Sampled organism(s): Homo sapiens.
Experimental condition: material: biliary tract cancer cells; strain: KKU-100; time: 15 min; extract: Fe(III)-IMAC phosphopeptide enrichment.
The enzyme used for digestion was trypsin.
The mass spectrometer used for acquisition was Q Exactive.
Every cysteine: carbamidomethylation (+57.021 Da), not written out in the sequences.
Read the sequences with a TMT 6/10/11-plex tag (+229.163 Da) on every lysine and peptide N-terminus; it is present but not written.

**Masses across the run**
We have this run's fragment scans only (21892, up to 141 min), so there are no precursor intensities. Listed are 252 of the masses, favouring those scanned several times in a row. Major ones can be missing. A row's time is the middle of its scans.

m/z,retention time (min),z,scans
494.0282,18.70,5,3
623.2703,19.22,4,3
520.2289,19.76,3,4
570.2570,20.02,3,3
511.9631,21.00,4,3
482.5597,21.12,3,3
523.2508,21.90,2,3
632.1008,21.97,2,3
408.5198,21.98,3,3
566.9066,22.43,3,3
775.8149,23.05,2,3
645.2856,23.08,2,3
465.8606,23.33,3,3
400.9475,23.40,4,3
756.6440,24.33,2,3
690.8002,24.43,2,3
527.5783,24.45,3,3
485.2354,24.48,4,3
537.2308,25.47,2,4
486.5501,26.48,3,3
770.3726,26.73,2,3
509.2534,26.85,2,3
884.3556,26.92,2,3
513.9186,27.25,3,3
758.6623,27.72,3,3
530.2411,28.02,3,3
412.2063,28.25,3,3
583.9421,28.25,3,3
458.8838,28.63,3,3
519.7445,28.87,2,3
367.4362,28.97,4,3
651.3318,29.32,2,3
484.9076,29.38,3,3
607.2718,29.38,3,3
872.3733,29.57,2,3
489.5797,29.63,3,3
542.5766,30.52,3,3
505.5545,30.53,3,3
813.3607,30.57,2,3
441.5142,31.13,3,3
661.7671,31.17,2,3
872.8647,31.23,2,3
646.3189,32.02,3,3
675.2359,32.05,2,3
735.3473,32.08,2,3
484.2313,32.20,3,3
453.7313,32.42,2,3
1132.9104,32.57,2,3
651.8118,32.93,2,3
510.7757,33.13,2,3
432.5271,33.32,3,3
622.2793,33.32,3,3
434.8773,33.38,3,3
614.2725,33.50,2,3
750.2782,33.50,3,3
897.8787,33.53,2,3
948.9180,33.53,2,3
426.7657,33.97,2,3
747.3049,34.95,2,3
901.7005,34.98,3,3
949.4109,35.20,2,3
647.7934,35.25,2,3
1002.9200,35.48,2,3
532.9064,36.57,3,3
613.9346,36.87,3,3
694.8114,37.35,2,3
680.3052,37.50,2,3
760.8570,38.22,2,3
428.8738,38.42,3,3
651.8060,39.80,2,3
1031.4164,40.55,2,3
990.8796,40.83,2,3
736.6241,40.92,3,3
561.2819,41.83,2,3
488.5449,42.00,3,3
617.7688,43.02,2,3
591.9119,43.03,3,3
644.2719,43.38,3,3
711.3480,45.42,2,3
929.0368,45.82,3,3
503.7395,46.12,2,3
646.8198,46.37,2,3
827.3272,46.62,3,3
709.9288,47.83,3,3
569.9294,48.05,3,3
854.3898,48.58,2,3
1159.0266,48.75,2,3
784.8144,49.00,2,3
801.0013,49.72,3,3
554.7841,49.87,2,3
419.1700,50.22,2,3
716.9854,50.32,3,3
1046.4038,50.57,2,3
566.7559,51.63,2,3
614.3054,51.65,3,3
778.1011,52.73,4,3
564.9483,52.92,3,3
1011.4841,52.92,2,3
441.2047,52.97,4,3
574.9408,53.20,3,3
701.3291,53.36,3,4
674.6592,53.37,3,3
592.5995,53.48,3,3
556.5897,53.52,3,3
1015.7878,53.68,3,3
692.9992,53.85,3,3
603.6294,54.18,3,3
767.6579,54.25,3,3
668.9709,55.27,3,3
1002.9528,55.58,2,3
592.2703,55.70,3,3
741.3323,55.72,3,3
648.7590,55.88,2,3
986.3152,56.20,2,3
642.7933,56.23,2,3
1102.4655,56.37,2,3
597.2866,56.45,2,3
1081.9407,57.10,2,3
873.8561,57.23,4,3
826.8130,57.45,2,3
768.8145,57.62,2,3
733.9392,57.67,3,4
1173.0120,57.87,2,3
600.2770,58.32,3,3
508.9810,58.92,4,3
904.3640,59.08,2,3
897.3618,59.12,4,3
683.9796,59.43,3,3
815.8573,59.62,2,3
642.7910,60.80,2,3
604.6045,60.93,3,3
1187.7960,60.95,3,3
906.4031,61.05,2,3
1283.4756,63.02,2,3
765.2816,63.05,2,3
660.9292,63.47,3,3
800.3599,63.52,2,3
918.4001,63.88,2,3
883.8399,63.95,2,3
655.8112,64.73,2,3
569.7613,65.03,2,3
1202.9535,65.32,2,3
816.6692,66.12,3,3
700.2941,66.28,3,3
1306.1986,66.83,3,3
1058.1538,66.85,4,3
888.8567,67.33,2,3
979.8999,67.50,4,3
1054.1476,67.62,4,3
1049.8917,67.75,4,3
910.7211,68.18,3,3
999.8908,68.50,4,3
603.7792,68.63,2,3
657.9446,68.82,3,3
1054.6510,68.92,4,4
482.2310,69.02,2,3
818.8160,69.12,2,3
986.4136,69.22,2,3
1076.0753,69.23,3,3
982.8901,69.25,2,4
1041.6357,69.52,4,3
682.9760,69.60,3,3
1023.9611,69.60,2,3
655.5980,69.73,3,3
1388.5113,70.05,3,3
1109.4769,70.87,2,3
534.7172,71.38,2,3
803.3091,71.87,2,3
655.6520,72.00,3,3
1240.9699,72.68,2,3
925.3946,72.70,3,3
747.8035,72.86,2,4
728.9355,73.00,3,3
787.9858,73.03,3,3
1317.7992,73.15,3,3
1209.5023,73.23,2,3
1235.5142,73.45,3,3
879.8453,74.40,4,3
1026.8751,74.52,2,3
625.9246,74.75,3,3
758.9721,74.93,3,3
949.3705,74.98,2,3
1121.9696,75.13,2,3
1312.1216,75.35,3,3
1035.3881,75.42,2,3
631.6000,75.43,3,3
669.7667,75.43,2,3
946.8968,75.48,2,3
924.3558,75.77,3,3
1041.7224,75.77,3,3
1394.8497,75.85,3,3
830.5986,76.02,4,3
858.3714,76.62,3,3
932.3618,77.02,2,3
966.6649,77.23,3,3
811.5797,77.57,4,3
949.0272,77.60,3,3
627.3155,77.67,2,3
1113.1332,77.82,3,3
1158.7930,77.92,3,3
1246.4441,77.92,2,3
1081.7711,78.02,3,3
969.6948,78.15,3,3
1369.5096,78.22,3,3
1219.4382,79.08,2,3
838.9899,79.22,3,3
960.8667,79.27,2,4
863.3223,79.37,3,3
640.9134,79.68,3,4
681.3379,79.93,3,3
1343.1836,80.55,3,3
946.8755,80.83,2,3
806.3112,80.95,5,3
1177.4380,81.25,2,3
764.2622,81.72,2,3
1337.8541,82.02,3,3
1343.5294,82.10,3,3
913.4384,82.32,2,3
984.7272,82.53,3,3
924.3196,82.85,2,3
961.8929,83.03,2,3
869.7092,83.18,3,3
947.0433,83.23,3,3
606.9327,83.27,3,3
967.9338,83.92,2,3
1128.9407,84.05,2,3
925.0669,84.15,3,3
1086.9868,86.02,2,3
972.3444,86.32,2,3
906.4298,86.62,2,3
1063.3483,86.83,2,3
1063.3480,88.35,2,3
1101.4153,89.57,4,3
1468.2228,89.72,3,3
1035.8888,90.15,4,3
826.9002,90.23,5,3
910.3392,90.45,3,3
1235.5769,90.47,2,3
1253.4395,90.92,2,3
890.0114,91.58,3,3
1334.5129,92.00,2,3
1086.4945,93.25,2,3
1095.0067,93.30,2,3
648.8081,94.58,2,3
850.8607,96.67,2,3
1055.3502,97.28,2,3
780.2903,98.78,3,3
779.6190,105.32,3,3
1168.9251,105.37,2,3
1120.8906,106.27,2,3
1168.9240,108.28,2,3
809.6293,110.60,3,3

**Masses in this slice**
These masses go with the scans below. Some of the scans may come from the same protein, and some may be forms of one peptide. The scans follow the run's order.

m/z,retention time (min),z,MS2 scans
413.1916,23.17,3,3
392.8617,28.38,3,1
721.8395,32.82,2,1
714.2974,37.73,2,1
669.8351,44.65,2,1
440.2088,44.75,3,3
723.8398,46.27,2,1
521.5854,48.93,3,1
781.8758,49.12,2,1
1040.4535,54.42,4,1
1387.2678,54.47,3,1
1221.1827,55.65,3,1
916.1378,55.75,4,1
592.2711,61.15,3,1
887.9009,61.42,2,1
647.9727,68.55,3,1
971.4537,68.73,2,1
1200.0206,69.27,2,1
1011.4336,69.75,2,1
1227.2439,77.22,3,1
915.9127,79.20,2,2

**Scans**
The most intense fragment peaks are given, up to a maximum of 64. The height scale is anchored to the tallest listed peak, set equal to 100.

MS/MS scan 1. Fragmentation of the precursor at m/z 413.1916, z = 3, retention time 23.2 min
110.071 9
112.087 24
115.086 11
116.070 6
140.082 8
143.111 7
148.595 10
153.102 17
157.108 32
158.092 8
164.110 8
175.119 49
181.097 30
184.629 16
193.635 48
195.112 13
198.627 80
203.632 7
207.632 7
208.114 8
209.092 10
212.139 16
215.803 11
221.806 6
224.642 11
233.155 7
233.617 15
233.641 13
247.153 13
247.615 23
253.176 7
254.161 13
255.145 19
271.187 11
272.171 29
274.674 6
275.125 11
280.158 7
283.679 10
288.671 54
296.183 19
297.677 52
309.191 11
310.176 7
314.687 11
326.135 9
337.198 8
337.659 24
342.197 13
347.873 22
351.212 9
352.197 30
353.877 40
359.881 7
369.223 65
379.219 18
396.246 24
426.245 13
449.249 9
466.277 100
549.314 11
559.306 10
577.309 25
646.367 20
Matched peaks: -
Peptide: unassigned

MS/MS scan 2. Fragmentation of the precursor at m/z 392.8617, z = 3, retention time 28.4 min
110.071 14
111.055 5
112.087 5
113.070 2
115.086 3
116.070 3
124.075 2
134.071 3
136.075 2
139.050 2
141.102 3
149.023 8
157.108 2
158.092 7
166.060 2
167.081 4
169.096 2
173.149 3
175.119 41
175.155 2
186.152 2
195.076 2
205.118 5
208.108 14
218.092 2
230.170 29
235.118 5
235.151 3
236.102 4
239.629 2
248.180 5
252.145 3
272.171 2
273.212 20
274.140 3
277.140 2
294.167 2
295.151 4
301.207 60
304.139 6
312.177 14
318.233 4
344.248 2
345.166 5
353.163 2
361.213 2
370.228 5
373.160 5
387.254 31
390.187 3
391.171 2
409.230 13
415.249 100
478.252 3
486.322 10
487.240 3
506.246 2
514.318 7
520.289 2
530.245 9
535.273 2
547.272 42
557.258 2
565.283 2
Matched peaks: Imm-H 110.071; Imm-R-NH3 112.087; y1-H2O 157.108; y1-NH3 158.092; y1 175.119; y3^2 205.118; whole tag 230.170; internal-PH 235.118; y4-H3PO4^2 239.629; a1 273.212; y2-H2O 294.167; y2-NH3 295.151; b1 301.207; y2 312.177; a2 387.254; y3 409.230; b2 415.249; y4-H3PO4 478.252; a3 486.322; b3 514.318; y5-H3PO4 565.283
Peptide: ANVSS[Phospho]PHR
How sure: very likely
Protein: Proteasome inhibitor PI31 subunit (PSMF1, Q92530)

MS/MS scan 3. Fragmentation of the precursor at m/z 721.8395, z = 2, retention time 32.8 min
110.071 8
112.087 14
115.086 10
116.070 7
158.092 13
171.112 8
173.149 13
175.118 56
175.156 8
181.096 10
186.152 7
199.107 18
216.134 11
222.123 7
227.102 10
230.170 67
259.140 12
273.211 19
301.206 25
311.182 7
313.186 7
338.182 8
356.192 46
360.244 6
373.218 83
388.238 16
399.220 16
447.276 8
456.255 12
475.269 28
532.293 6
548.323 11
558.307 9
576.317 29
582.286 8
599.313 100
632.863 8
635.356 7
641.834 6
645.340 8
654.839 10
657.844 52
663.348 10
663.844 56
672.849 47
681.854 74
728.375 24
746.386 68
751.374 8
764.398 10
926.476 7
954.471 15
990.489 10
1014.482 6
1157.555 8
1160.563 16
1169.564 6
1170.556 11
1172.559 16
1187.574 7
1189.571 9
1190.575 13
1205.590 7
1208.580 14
Matched peaks: Imm-R-NH3 112.087; y1-NH3 158.092; internal-PT-CO 171.112; y1 175.118; internal-PT-H2O 181.096; internal-PT 199.107; internal-PE 227.102; whole tag 230.170; y2-NH3 259.140; a1 273.211; b1 301.206; y3-NH3 356.192; a2 360.244; y3 373.218; b2 388.238; a3 447.276; b3 475.269; a4 548.323; b4-H2O 558.307; b4 576.317; y5-NH3 582.286; y5 599.313; a5 635.356; b5-H2O 645.340; b5 663.348; parent-H3PO4^2 672.849; b6-H3PO4 746.386
Peptide: ASSTST[Phospho]PEPTR
How sure: very likely
Protein: Protein enabled homolog (ENAH, Q8N8S7)

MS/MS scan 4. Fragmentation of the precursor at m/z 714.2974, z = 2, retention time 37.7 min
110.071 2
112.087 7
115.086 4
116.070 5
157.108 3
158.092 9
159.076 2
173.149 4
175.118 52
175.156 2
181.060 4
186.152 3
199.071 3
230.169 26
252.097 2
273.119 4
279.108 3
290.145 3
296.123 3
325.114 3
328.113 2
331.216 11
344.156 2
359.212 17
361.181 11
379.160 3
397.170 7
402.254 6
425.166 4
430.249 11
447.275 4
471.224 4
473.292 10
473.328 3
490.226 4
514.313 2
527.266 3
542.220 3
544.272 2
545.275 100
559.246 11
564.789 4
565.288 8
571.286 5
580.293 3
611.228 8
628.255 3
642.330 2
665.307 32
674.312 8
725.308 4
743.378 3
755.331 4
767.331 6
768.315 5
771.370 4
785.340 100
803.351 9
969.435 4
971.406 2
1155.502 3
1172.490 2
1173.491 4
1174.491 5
Matched peaks: Imm-R-NH3 112.087; y1-H2O 157.108; y1-NH3 158.092; y1 175.118; whole tag 230.169; y2-NH3 273.119; y2 290.145; a1 331.216; y3-NH3 344.156; b1 359.212; y3 361.181; a2 402.254; b2 430.249; y4 490.226; b3-H2O 527.266; b3 545.275; y5-H3PO4 559.246; b4 642.330; parent-H3PO4^2 665.307; a5 743.378; b5 771.370; y7-H3PO4 785.340; b7-H3PO4 969.435; y9-H3PO4 971.406; b9-H3PO4 1155.502
Peptide: EADPES[Phospho]EADR
How sure: near certain
Protein: Golgi integral membrane protein 4 (GOLIM4, O00461)

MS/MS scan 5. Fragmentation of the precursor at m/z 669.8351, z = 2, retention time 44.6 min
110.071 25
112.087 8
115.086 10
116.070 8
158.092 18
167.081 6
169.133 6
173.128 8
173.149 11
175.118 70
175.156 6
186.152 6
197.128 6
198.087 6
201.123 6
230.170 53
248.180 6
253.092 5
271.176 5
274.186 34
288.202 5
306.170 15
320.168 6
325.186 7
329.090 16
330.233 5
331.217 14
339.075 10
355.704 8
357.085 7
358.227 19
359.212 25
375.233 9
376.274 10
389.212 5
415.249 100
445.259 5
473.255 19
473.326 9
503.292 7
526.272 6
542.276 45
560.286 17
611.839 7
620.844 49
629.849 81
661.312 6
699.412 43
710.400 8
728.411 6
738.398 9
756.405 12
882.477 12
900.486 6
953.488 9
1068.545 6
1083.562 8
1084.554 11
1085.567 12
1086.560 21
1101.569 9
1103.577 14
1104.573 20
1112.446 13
Matched peaks: Imm-R-NH3 112.087; y1-NH3 158.092; y1 175.118; whole tag 230.170; y2-NH3 271.176; y2 288.202; internal-PVQ 325.186; a1 331.217; b1 359.212; y3 375.233; a2 445.259; b2 473.255; y4 503.292; b3-H3PO4 542.276; parent-H3PO4^2 620.844; y6 699.412; b5-H3PO4 738.398; y8-H3PO4 882.477; b7-H3PO4 953.488
Peptide: ENS[Phospho]PVQSIR
How sure: near certain
Protein: Treslin (TICRR, Q7Z2Z1)

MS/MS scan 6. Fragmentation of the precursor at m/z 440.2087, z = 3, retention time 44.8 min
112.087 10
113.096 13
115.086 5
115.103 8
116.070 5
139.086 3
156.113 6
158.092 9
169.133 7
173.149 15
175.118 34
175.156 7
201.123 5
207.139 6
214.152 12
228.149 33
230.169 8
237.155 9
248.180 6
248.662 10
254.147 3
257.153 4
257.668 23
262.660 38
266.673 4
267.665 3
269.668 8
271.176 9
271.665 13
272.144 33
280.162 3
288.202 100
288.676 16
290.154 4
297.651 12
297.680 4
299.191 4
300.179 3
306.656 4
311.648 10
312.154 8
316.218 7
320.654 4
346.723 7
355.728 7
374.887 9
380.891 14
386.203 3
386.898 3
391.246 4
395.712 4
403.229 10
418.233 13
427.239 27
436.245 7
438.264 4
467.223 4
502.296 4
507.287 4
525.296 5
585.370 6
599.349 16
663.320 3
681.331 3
Matched peaks: Imm-R-NH3 112.087; y1-NH3 158.092; y1 175.118; b2-H3PO4^2 228.149; whole tag 230.169; y2-NH3 271.176; y2 288.202; y5^2 300.179; b3-H3PO4^2 311.648; internal-PVD 312.154; y3-NH3 386.203; y3 403.229; b6-H3PO4^2 467.223; y4 502.296; y5 599.349
Peptide: S[Phospho]RS[Phospho]PVDLR
How sure: near certain
Protein: Serine/threonine-protein kinase PRP4 homolog (PRP4K, Q13523)

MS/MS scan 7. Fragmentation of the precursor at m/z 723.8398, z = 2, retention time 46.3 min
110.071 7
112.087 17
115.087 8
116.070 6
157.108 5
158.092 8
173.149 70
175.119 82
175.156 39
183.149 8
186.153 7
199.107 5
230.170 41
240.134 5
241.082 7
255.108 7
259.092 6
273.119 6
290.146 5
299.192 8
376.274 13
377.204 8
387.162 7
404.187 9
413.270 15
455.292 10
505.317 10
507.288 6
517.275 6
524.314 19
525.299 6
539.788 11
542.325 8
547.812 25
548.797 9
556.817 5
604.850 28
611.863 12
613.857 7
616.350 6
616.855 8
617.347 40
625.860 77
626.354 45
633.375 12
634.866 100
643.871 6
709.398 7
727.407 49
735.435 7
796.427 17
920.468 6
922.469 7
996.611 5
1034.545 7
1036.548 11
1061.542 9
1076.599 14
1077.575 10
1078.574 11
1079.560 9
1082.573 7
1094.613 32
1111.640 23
Matched peaks: Imm-R-NH3 112.087; y1-H2O 157.108; y1-NH3 158.092; y1 175.119; whole tag 230.170; y2-NH3 273.119; y2 290.146; y3-NH3 387.162; y3 404.187; b2-H3PO4 455.292; y4 517.275; y6-H2O 709.398; y6 727.407; y7-H3PO4 796.427
Peptide: S[Phospho]RS[Phospho]PLLNDR
How sure: near certain
Protein: Serine/threonine-protein kinase PRP4 homolog (PRP4K, Q13523)

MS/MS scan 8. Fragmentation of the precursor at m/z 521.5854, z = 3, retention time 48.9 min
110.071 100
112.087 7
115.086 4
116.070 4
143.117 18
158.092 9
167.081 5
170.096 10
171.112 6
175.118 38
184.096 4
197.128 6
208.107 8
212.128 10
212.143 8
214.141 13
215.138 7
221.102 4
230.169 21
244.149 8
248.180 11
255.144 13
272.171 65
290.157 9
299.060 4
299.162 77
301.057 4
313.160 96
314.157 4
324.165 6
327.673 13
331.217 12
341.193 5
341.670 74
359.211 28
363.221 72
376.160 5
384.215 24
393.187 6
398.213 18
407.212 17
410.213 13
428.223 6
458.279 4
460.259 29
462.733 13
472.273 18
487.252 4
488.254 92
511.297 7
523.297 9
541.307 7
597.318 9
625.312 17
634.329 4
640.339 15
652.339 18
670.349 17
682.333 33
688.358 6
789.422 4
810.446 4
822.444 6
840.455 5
Matched peaks: Imm-H 110.071; Imm-R-NH3 112.087; internal-GI-CO 143.117; y1-NH3 158.092; internal-GI 171.112; y1 175.118; whole tag 230.169; y2-NH3 255.144; y2 272.171; b3^2 313.160; a1 331.217; y3-H3PO4 341.193; b4^2 341.670; b1 359.211; b5^2 398.213; y4-H3PO4 428.223; a2 460.259; b6^2 462.733; b2 488.254; y5-H3PO4 541.307; a3 597.318; b3 625.312; y6-H3PO4 670.349; b4 682.333; y8-H3PO4 840.455
Peptide: EEHGIELSS[Phospho]PR
How sure: very likely
Lower-ranked matches: EEHGIELS[Phospho]SPR (long shot)
Protein: Chromodomain-helicase-DNA-binding protein 2 (CHD2, O14647)

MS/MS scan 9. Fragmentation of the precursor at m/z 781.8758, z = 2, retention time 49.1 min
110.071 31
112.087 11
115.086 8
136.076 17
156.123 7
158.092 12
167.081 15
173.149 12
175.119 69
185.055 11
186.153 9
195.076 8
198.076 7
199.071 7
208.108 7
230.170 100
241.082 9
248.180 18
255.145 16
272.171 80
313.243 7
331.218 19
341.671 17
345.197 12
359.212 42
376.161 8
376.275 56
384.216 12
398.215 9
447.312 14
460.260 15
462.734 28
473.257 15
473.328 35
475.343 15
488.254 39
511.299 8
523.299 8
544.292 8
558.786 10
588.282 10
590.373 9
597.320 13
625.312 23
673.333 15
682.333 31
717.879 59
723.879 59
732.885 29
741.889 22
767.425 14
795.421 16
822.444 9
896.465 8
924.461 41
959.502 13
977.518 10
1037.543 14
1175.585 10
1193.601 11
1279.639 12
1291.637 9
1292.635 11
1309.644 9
Same neutral mass as scan 8, in a different charge state and at about the same time. The peaks in common include that scan's b1, b2, b3, b4, b5^2, b6^2, y1 and y2.
Matched peaks: Imm-H 110.071; Imm-R-NH3 112.087; y1-NH3 158.092; y1 175.119; whole tag 230.170; y2-NH3 255.145; y2 272.171; a1 331.218; b1 359.212; b5^2 398.215; a2 460.260; b6^2 462.734; b2 488.254; a3 597.320; b3 625.312; b4 682.333; parent-H3PO4^2 732.885; a5 767.425; b5 795.421; a6 896.465; b6 924.461; y9-H3PO4 977.518; b7 1037.543; b9-H3PO4 1193.601
Peptide: EEHGIELSS[Phospho]PR
How sure: very likely
Protein: Chromodomain-helicase-DNA-binding protein 2 (CHD2, O14647)

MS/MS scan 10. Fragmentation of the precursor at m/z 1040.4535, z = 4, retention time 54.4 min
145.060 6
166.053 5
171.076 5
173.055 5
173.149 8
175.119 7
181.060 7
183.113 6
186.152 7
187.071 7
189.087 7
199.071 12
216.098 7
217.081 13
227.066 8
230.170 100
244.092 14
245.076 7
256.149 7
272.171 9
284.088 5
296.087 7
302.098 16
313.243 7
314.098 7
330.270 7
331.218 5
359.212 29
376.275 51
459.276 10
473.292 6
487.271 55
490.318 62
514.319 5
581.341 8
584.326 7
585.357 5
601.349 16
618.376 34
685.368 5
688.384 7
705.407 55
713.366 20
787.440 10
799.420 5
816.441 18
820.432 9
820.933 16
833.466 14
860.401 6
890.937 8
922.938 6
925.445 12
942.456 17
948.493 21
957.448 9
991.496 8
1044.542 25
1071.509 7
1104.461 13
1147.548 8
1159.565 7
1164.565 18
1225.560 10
Matched peaks: internal-N[Deamidated]G-CO 145.060; internal-N[Deamidated]G 173.055; internal-DA 187.071; internal-SE-CO 189.087; internal-SE-H2O 199.071; internal-QS 216.098; internal-SE 217.081; internal-ED-H2O 227.066; whole tag 230.170; internal-NE 244.092; internal-ED 245.076; internal-EN[Deamidated]G-H2O 284.088; internal-EN[Deamidated]G 302.098; a1 331.218; b1 359.212; y1 376.275; a2 459.276; y2-NH3 473.292; b2 487.271; y2 490.318; b3 584.326; y3-NH3 601.349; y3 618.376; a4 685.368; y4-NH3 688.384; y4 705.407; b4 713.366; y5-NH3 816.441; y5 833.466; b5 860.401; b12-H3PO4^2 922.938; b6-CH4SO 925.445; y6 948.493; b7 1104.461; y8-NH3 1147.548; y8 1164.565; b9-CH4SO 1225.560
Peptide: EQPEM[Oxidation]EDANS[Phospho]EKS[Phospho]INEEN[Deamidated]GEVSEDQSQNK
How sure: toss-up
Lower-ranked matches: EQPEM[Oxidation]EDANS[Phospho]EKS[Phospho]INEENGEVSEDQSQNK isolated at M+1 (long shot); EQPEM[Oxidation]EDANS[Phospho]EKS[Phospho]IN[Deamidated]EENGEVSEDQSQNK (long shot)
Protein: Serine/threonine-protein kinase PRP4 homolog (PRP4K, Q13523)

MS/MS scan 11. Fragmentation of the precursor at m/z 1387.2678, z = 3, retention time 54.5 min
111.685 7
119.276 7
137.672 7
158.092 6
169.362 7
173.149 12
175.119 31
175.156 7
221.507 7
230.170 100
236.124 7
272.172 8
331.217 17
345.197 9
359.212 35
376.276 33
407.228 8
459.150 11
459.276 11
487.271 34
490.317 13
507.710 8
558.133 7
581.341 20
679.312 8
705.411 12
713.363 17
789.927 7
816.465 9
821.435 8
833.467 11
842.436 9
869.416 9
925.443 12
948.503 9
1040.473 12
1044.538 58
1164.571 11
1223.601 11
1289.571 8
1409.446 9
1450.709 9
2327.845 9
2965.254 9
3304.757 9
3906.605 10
Matched peaks: whole tag 230.170; a1 331.217; b1 359.212; y1 376.276; a2 459.276; b2 487.271; y2 490.317; y4 705.411; b4 713.363; y5 833.467; b6-CH4SO 925.443; y6 948.503; b7-CH4SO 1040.473; y8 1164.571
Peptide: EQPEM[Oxidation]EDANS[Phospho]EKS[Phospho]INEEN[Deamidated]GEVSEDQSQNK isolated at M+1
How sure: toss-up
Lower-ranked matches: EQPEM[Oxidation]EDANS[Phospho]EKS[Phospho]INEENGEVSEDQSQNK isolated at M+2 (long shot); EQPEM[Oxidation]EDANS[Phospho]EKS[Phospho]IN[Deamidated]EENGEVSEDQSQNK isolated at M+1 (long shot); EQPEM[Oxidation]EDAN[Deamidated]S[Phospho]EKS[Phospho]INEENGEVSEDQSQNK isolated at M+1 (long shot)
Protein: Serine/threonine-protein kinase PRP4 homolog (PRP4K, Q13523)

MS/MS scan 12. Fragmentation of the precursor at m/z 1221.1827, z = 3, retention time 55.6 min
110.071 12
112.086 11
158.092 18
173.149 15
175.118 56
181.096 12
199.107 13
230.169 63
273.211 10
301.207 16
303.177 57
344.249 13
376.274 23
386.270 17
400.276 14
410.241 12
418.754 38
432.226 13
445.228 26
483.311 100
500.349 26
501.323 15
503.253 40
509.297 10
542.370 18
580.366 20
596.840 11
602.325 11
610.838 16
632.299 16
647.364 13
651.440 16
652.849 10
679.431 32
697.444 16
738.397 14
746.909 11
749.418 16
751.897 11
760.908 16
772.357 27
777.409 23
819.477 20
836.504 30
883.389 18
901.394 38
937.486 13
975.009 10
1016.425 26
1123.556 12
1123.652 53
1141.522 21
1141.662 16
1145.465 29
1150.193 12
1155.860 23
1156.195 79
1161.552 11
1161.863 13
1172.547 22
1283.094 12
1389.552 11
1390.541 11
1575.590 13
Matched peaks: Imm-R-NH3 112.086; y1-NH3 158.092; y1 175.118; whole tag 230.169; y3 303.177; b1 386.270; b6-H3PO4^2 418.754; y5 503.253; b2 542.370; b10-H3PO4^2 610.838; y6 632.299; y8-H3PO4 772.357; b6-H3PO4 836.504; y9-H3PO4 901.394; y10-H3PO4 1016.425; y11-H3PO4 1145.465; b22-H3PO4^2 1283.094; y15-H3PO4 1575.590
Peptide: RRPGAS[Phospho]PTGETPTIEEGEEDEDEAS[Phospho]EAEGAR
How sure: near certain
Protein: Anion exchange protein 2 (SLC4A2, P04920)

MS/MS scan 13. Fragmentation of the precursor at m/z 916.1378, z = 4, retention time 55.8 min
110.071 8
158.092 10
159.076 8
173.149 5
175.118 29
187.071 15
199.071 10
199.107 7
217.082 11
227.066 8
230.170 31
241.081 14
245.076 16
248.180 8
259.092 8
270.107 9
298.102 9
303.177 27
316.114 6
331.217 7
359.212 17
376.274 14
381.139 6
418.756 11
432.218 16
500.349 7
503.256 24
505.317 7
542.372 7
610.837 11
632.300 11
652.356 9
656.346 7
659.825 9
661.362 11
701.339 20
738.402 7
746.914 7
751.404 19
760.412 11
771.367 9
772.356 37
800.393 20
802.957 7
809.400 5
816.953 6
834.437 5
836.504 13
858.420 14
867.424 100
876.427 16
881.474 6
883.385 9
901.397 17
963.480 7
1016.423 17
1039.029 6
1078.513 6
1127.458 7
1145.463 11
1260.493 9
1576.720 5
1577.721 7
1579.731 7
Same neutral mass as scan 12, at another charge and at about the same time. Recurring here: scan 12's b2, y1, y3, y5 and y6.
Matched peaks: y1-NH3 158.092; internal-TG 159.076; y1 175.118; internal-GE 187.071; internal-PT 199.107; internal-ED-CO 217.082; internal-ED-H2O 227.066; whole tag 230.170; internal-EE-H2O 241.081; internal-ED 245.076; internal-EE 259.092; internal-EEG-H2O 298.102; y3 303.177; internal-EEG 316.114; b6-H3PO4^2 418.756; y4 432.218; y5 503.256; b2 542.372; b10-H3PO4^2 610.837; y6 632.300; b10^2 659.825; b11-H3PO4^2 661.362; b11-H2O^2 701.339; b13-H3PO4^2 760.412; y8-H3PO4 772.356; b13-H2O^2 800.393; b13^2 809.400; b14-H3PO4^2 816.953; b6-H3PO4 836.504; b15-H3PO4^2 881.474; y9-H3PO4 901.397; y10-H3PO4 1016.423; b18-H3PO4^2 1039.029; y11-H3PO4 1145.463; y12-H3PO4 1260.493
Peptide: RRPGAS[Phospho]PTGETPTIEEGEEDEDEAS[Phospho]EAEGAR
How sure: near certain
Protein: Anion exchange protein 2 (SLC4A2, P04920)

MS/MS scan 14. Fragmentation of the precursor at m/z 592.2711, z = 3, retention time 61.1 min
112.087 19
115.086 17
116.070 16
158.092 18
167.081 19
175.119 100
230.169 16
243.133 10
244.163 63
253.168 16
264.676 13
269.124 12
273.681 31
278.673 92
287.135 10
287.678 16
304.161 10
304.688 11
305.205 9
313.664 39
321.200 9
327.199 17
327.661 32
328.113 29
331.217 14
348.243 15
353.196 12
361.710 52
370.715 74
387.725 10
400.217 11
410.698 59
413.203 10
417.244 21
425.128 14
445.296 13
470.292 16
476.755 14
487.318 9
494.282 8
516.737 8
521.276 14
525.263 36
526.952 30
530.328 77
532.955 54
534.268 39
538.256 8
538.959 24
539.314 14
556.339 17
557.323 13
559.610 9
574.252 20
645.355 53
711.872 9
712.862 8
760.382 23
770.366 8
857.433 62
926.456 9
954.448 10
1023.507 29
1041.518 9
Matched peaks: Imm-R-NH3 112.087; y1-NH3 158.092; y1 175.119; whole tag 230.169; internal-LE 243.133; b2^2 244.163; b3-H3PO4^2 278.673; y2-NH3 287.135; y2 304.161; b4-H3PO4^2 327.199; b3^2 327.661; internal-PDD 328.113; b1 331.217; y3-NH3 400.217; b5-H3PO4^2 410.698; y3 417.244; b2-NH3 470.292; b2 487.318; b7-H3PO4^2 516.737; y4 530.328; b3-H3PO4 556.339; parent-H3PO4^3 559.610; b8-H3PO4^2 574.252; y5 645.355; y6 760.382; y7 857.433; y8-H3PO4 926.456; y9-H3PO4 1023.507
Peptide: TRS[Phospho]PS[Phospho]PDDILER
How sure: near certain
Protein: Serine/threonine-protein kinase PRP4 homolog (PRP4K, Q13523)

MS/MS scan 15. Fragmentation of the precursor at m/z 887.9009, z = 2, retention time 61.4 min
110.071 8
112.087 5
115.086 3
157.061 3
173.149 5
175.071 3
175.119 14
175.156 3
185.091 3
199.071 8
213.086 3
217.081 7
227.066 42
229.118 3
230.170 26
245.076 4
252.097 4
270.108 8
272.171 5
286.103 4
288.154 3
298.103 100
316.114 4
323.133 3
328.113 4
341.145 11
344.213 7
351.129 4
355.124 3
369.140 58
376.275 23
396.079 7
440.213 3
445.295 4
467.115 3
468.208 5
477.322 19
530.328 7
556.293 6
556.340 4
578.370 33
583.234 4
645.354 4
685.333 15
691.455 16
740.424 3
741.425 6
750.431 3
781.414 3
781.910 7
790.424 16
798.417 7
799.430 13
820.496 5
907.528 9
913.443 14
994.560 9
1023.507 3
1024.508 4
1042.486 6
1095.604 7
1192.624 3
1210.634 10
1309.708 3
The same neutral mass as scan 14, at another charge and at about the same time. Shared peaks include scan 14's y1, y4 and y5.
Matched peaks: Imm-R-NH3 112.087; y1 175.119; whole tag 230.170; y4 530.328; b3-H3PO4 556.340; y5 645.354; y9-H3PO4 1023.507; y9-H3PO4+i 1024.508
Peptide: TRS[Phospho]PS[Phospho]PDDILER
How sure: toss-up
Lower-ranked matches: T[Phospho]RSPS[Phospho]PDDILER (long shot)
Protein: Serine/threonine-protein kinase PRP4 homolog (PRP4K, Q13523)

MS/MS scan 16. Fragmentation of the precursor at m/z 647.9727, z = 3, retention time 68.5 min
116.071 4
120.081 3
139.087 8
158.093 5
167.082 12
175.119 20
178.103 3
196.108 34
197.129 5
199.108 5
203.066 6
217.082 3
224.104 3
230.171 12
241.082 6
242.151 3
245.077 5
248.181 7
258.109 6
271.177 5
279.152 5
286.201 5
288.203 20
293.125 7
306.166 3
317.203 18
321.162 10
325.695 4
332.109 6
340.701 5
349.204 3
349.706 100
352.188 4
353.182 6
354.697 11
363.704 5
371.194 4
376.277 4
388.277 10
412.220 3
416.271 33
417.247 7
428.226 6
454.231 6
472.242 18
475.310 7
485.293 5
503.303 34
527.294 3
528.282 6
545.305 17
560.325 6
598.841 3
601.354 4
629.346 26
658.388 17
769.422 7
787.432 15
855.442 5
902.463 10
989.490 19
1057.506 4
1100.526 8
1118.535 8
Matched peaks: y1-NH3 158.093; y1 175.119; internal-SD 203.066; internal-ES 217.082; whole tag 230.171; internal-LQ 242.151; internal-DE 245.077; internal-QE 258.109; y2-NH3 271.177; y2 288.203; b1 317.203; internal-ESD 332.109; internal-ELQ-H2O 353.182; internal-ELQ 371.194; a2 388.277; b2 416.271; y3 417.247; a3 475.310; b3-H2O 485.293; b3 503.303; y4-H2O 527.294; y4-NH3 528.282; y4 545.305; b4 560.325; b5-H3PO4 629.346; y5 658.388; y6-H2O 769.422; y6 787.432; b7-H3PO4 855.442; y7 902.463; y8 989.490; b9-H3PO4 1057.506; y9-H2O 1100.526; y9 1118.535
Peptide: SVSGS[Phospho]PESDELQELR
How sure: near certain
Protein: Treslin (TICRR, Q7Z2Z1)

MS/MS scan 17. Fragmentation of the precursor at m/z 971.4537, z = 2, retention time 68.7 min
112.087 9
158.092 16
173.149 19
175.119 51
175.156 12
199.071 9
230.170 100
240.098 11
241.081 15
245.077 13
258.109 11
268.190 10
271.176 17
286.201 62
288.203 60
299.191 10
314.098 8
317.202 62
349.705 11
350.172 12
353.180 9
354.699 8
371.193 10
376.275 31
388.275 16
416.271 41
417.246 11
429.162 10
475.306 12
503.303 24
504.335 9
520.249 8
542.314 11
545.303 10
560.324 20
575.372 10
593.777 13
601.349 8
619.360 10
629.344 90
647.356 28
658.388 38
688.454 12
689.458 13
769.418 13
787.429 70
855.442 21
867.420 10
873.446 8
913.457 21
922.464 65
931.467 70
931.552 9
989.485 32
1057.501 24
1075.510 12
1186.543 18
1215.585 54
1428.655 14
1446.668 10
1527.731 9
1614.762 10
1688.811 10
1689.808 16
Same neutral mass as scan 16, at another charge and at about the same time. Shared peaks include that scan's b4, y1, y2, y3, y4, y5, y6 and y8.
Matched peaks: Imm-R-NH3 112.087; y1-NH3 158.092; y1 175.119; whole tag 230.170; internal-QE-H2O 240.098; internal-DE 245.077; internal-QE 258.109; y2-NH3 271.176; y2 288.203; b1 317.202; internal-ELQ-H2O 353.180; internal-ELQ 371.193; a2 388.275; b2 416.271; y3 417.246; internal-PESD 429.162; a3 475.306; b3 503.303; b4-H2O 542.314; y4 545.303; b4 560.324; b5-H3PO4 629.344; y5 658.388; y6-H2O 769.418; y6 787.429; b7-H3PO4 855.442; parent-H3PO4^2 922.464; y8 989.485; b9-H3PO4 1057.501; b10-H3PO4 1186.543; y10 1215.585; y13-H3PO4 1428.655; y14-H3PO4 1527.731
Peptide: SVSGS[Phospho]PESDELQELR
How sure: near certain
Protein: Treslin (TICRR, Q7Z2Z1)

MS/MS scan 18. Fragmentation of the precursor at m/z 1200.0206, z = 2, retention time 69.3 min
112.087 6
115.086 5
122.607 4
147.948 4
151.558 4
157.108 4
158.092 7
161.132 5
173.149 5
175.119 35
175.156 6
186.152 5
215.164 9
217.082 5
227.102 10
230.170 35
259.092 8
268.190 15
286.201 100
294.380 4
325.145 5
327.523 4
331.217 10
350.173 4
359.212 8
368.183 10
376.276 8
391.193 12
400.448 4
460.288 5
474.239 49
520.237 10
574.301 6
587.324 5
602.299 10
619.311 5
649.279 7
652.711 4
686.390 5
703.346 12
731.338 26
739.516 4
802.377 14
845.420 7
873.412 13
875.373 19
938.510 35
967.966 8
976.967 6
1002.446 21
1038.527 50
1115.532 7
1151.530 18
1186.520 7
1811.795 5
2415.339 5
Matched peaks: Imm-R-NH3 112.087; y1-H2O 157.108; y1-NH3 158.092; y1 175.119; whole tag 230.170; a1 331.217; b1 359.212; y3 391.193; b2 474.239; y4 520.237; a3 574.301; b3 602.299; y5 649.279; a4 703.346; b4 731.338; b5 802.377; a6 845.420; b6 873.412; y7 875.373; b7 1002.446; b8 1115.532; y10-H3PO4 1186.520
Peptide: EDQEAAELLS[Phospho]EPEEESER
How sure: near certain
Protein: E3 ubiquitin-protein ligase RNF213 (RNF213, Q63HN8)

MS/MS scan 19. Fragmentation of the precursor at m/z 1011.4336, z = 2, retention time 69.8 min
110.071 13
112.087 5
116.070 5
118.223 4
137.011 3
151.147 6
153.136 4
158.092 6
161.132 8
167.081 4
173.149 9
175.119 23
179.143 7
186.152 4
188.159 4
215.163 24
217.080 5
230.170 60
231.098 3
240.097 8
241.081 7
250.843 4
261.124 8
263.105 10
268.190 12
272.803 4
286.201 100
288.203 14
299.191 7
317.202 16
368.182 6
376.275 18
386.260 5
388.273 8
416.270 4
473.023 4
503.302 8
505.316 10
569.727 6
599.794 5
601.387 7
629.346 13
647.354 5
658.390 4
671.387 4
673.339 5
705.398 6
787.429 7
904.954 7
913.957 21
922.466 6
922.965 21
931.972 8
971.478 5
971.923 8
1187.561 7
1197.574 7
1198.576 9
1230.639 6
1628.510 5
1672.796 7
Against scan 16, this peptide measures about 79.96 Da heavier. Recurring here: that scan's b1, b2, b3, y1, y2, y5 and y6.
Matched peaks: Imm-R-NH3 112.087; y1-NH3 158.092; y1 175.119; whole tag 230.170; y2 288.203; b1 317.202; a2 388.273; b2 416.270; b3 503.302; b5-H3PO4 629.346; y5 658.390; y6 787.429; y8-H3PO4 971.478; y10-H3PO4 1197.574; y10-H3PO4+i 1198.576
Peptide: SVSGS[Phospho]PES[Phospho]DELQELR
How sure: near certain
Protein: Treslin (TICRR, Q7Z2Z1)

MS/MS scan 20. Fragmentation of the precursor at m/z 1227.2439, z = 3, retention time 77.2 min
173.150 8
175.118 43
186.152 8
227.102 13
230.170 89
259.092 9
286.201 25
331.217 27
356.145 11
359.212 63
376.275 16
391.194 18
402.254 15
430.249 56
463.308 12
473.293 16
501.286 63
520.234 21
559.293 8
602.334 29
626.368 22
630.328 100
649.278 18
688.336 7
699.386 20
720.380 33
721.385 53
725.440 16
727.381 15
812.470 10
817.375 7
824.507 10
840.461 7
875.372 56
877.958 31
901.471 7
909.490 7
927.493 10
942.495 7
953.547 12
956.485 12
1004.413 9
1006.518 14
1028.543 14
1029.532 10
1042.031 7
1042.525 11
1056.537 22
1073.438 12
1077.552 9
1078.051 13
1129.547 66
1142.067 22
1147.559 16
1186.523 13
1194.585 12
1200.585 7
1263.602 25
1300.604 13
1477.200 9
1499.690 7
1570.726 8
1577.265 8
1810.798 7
Relative to scan 18, this peptide measures about 1280.68 Da heavier. Recurring here: scan 18's b1, y1, y3, y4, y5 and y7.
Matched peaks: y1 175.118; internal-EP 227.102; whole tag 230.170; internal-EE 259.092; a1 331.217; internal-EPE 356.145; b1 359.212; y3 391.194; a2 402.254; b2 430.249; a3 473.293; b3 501.286; y4 520.234; a4 602.334; b4 630.328; y5 649.278; a5 699.386; b5 727.381; a6 812.470; b6 840.461; y7 875.372; b12^2 877.958; b7-H2O 909.490; b7 927.493; internal-PKEDQE 956.485; y8 1004.413; b14^2 1006.518; a8 1028.543; b15^2 1042.031; b15^2+i 1042.525; b8 1056.537; y9-H3PO4 1073.438; b16^2 1077.552; b16^2+i 1078.051; b17^2 1142.067; y10-H3PO4 1186.523; parent-H3PO4^3 1194.585; y20-H3PO4^2 1263.602; y13-H3PO4 1499.690; y14-H3PO4 1570.726
Peptide: EAAEPLSEPKEDQEAAELLS[Phospho]EPEEESER
How sure: near certain
Protein: E3 ubiquitin-protein ligase RNF213 (RNF213, Q63HN8)

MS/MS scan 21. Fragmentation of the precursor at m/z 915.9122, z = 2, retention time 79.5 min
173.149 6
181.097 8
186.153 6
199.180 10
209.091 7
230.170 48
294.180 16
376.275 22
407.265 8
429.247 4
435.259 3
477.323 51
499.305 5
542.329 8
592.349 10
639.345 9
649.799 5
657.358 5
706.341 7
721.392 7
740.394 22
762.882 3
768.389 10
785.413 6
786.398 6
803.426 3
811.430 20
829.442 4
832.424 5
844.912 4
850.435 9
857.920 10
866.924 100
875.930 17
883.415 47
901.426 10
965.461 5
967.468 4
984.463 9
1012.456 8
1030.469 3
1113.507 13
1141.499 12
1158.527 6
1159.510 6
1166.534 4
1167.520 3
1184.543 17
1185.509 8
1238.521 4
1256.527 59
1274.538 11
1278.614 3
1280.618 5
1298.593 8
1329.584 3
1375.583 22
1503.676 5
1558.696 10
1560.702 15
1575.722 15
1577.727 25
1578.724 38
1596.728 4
Matched peaks: -
Peptide: no reliable match

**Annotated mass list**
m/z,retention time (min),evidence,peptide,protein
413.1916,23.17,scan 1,unassigned,-
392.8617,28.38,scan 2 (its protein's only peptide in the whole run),ANVSS[Phospho]PHR,PSMF1 (rests on one peptide)
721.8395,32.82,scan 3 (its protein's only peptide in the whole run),ASSTST[Phospho]PEPTR,ENAH (rests on one peptide)
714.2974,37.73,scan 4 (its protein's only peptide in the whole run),EADPES[Phospho]EADR,GOLIM4 (rests on one peptide)
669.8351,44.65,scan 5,ENS[Phospho]PVQSIR,TICRR
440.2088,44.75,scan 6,S[Phospho]RS[Phospho]PVDLR,PRP4K
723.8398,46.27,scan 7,S[Phospho]RS[Phospho]PLLNDR,PRP4K
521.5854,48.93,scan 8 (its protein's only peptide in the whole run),EEHGIELSS[Phospho]PR (site uncertain),CHD2 (rests on one peptide)
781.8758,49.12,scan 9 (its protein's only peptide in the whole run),EEHGIELSS[Phospho]PR,CHD2 (rests on one peptide)
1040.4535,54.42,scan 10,EQPEM[Oxidation]EDANS[Phospho]EKS[Phospho]INEEN[Deamidated]GEVSEDQSQNK (uncertain),PRP4K
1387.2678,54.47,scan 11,EQPEM[Oxidation]EDANS[Phospho]EKS[Phospho]INEEN[Deamidated]GEVSEDQSQNK isolated at M+1 (uncertain),PRP4K
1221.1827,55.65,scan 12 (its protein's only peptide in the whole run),RRPGAS[Phospho]PTGETPTIEEGEEDEDEAS[Phospho]EAEGAR,SLC4A2 (rests on one peptide)
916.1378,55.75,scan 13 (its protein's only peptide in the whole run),RRPGAS[Phospho]PTGETPTIEEGEEDEDEAS[Phospho]EAEGAR,SLC4A2 (rests on one peptide)
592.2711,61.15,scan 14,TRS[Phospho]PS[Phospho]PDDILER,PRP4K
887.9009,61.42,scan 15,TRS[Phospho]PS[Phospho]PDDILER (site uncertain),PRP4K
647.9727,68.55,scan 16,SVSGS[Phospho]PESDELQELR,TICRR
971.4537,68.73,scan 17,SVSGS[Phospho]PESDELQELR,TICRR
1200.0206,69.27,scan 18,EDQEAAELLS[Phospho]EPEEESER,RNF213
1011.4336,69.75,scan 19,SVSGS[Phospho]PES[Phospho]DELQELR,TICRR
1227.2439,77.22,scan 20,EAAEPLSEPKEDQEAAELLS[Phospho]EPEEESER,RNF213
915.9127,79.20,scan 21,unassigned,-

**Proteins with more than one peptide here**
- Scans 5, 16, 17 and 19: 2 peptides of Treslin (TICRR, Q7Z2Z1). These scans cover residues 834-848 and 1055-1063 of its 1910 residues.
- Scans 6, 7, 10, 11, 14 and 15: 4 peptides of Serine/threonine-protein kinase PRP4 homolog (PRP4K, Q13523). These scans cover residues 11-39, 292-299, 366-374 and 576-587 of its 1007 residues.
- Scans 18 and 20: 2 peptides of E3 ubiquitin-protein ligase RNF213 (RNF213, Q63HN8). These scans cover residues 1239-1266 of its 5207 residues.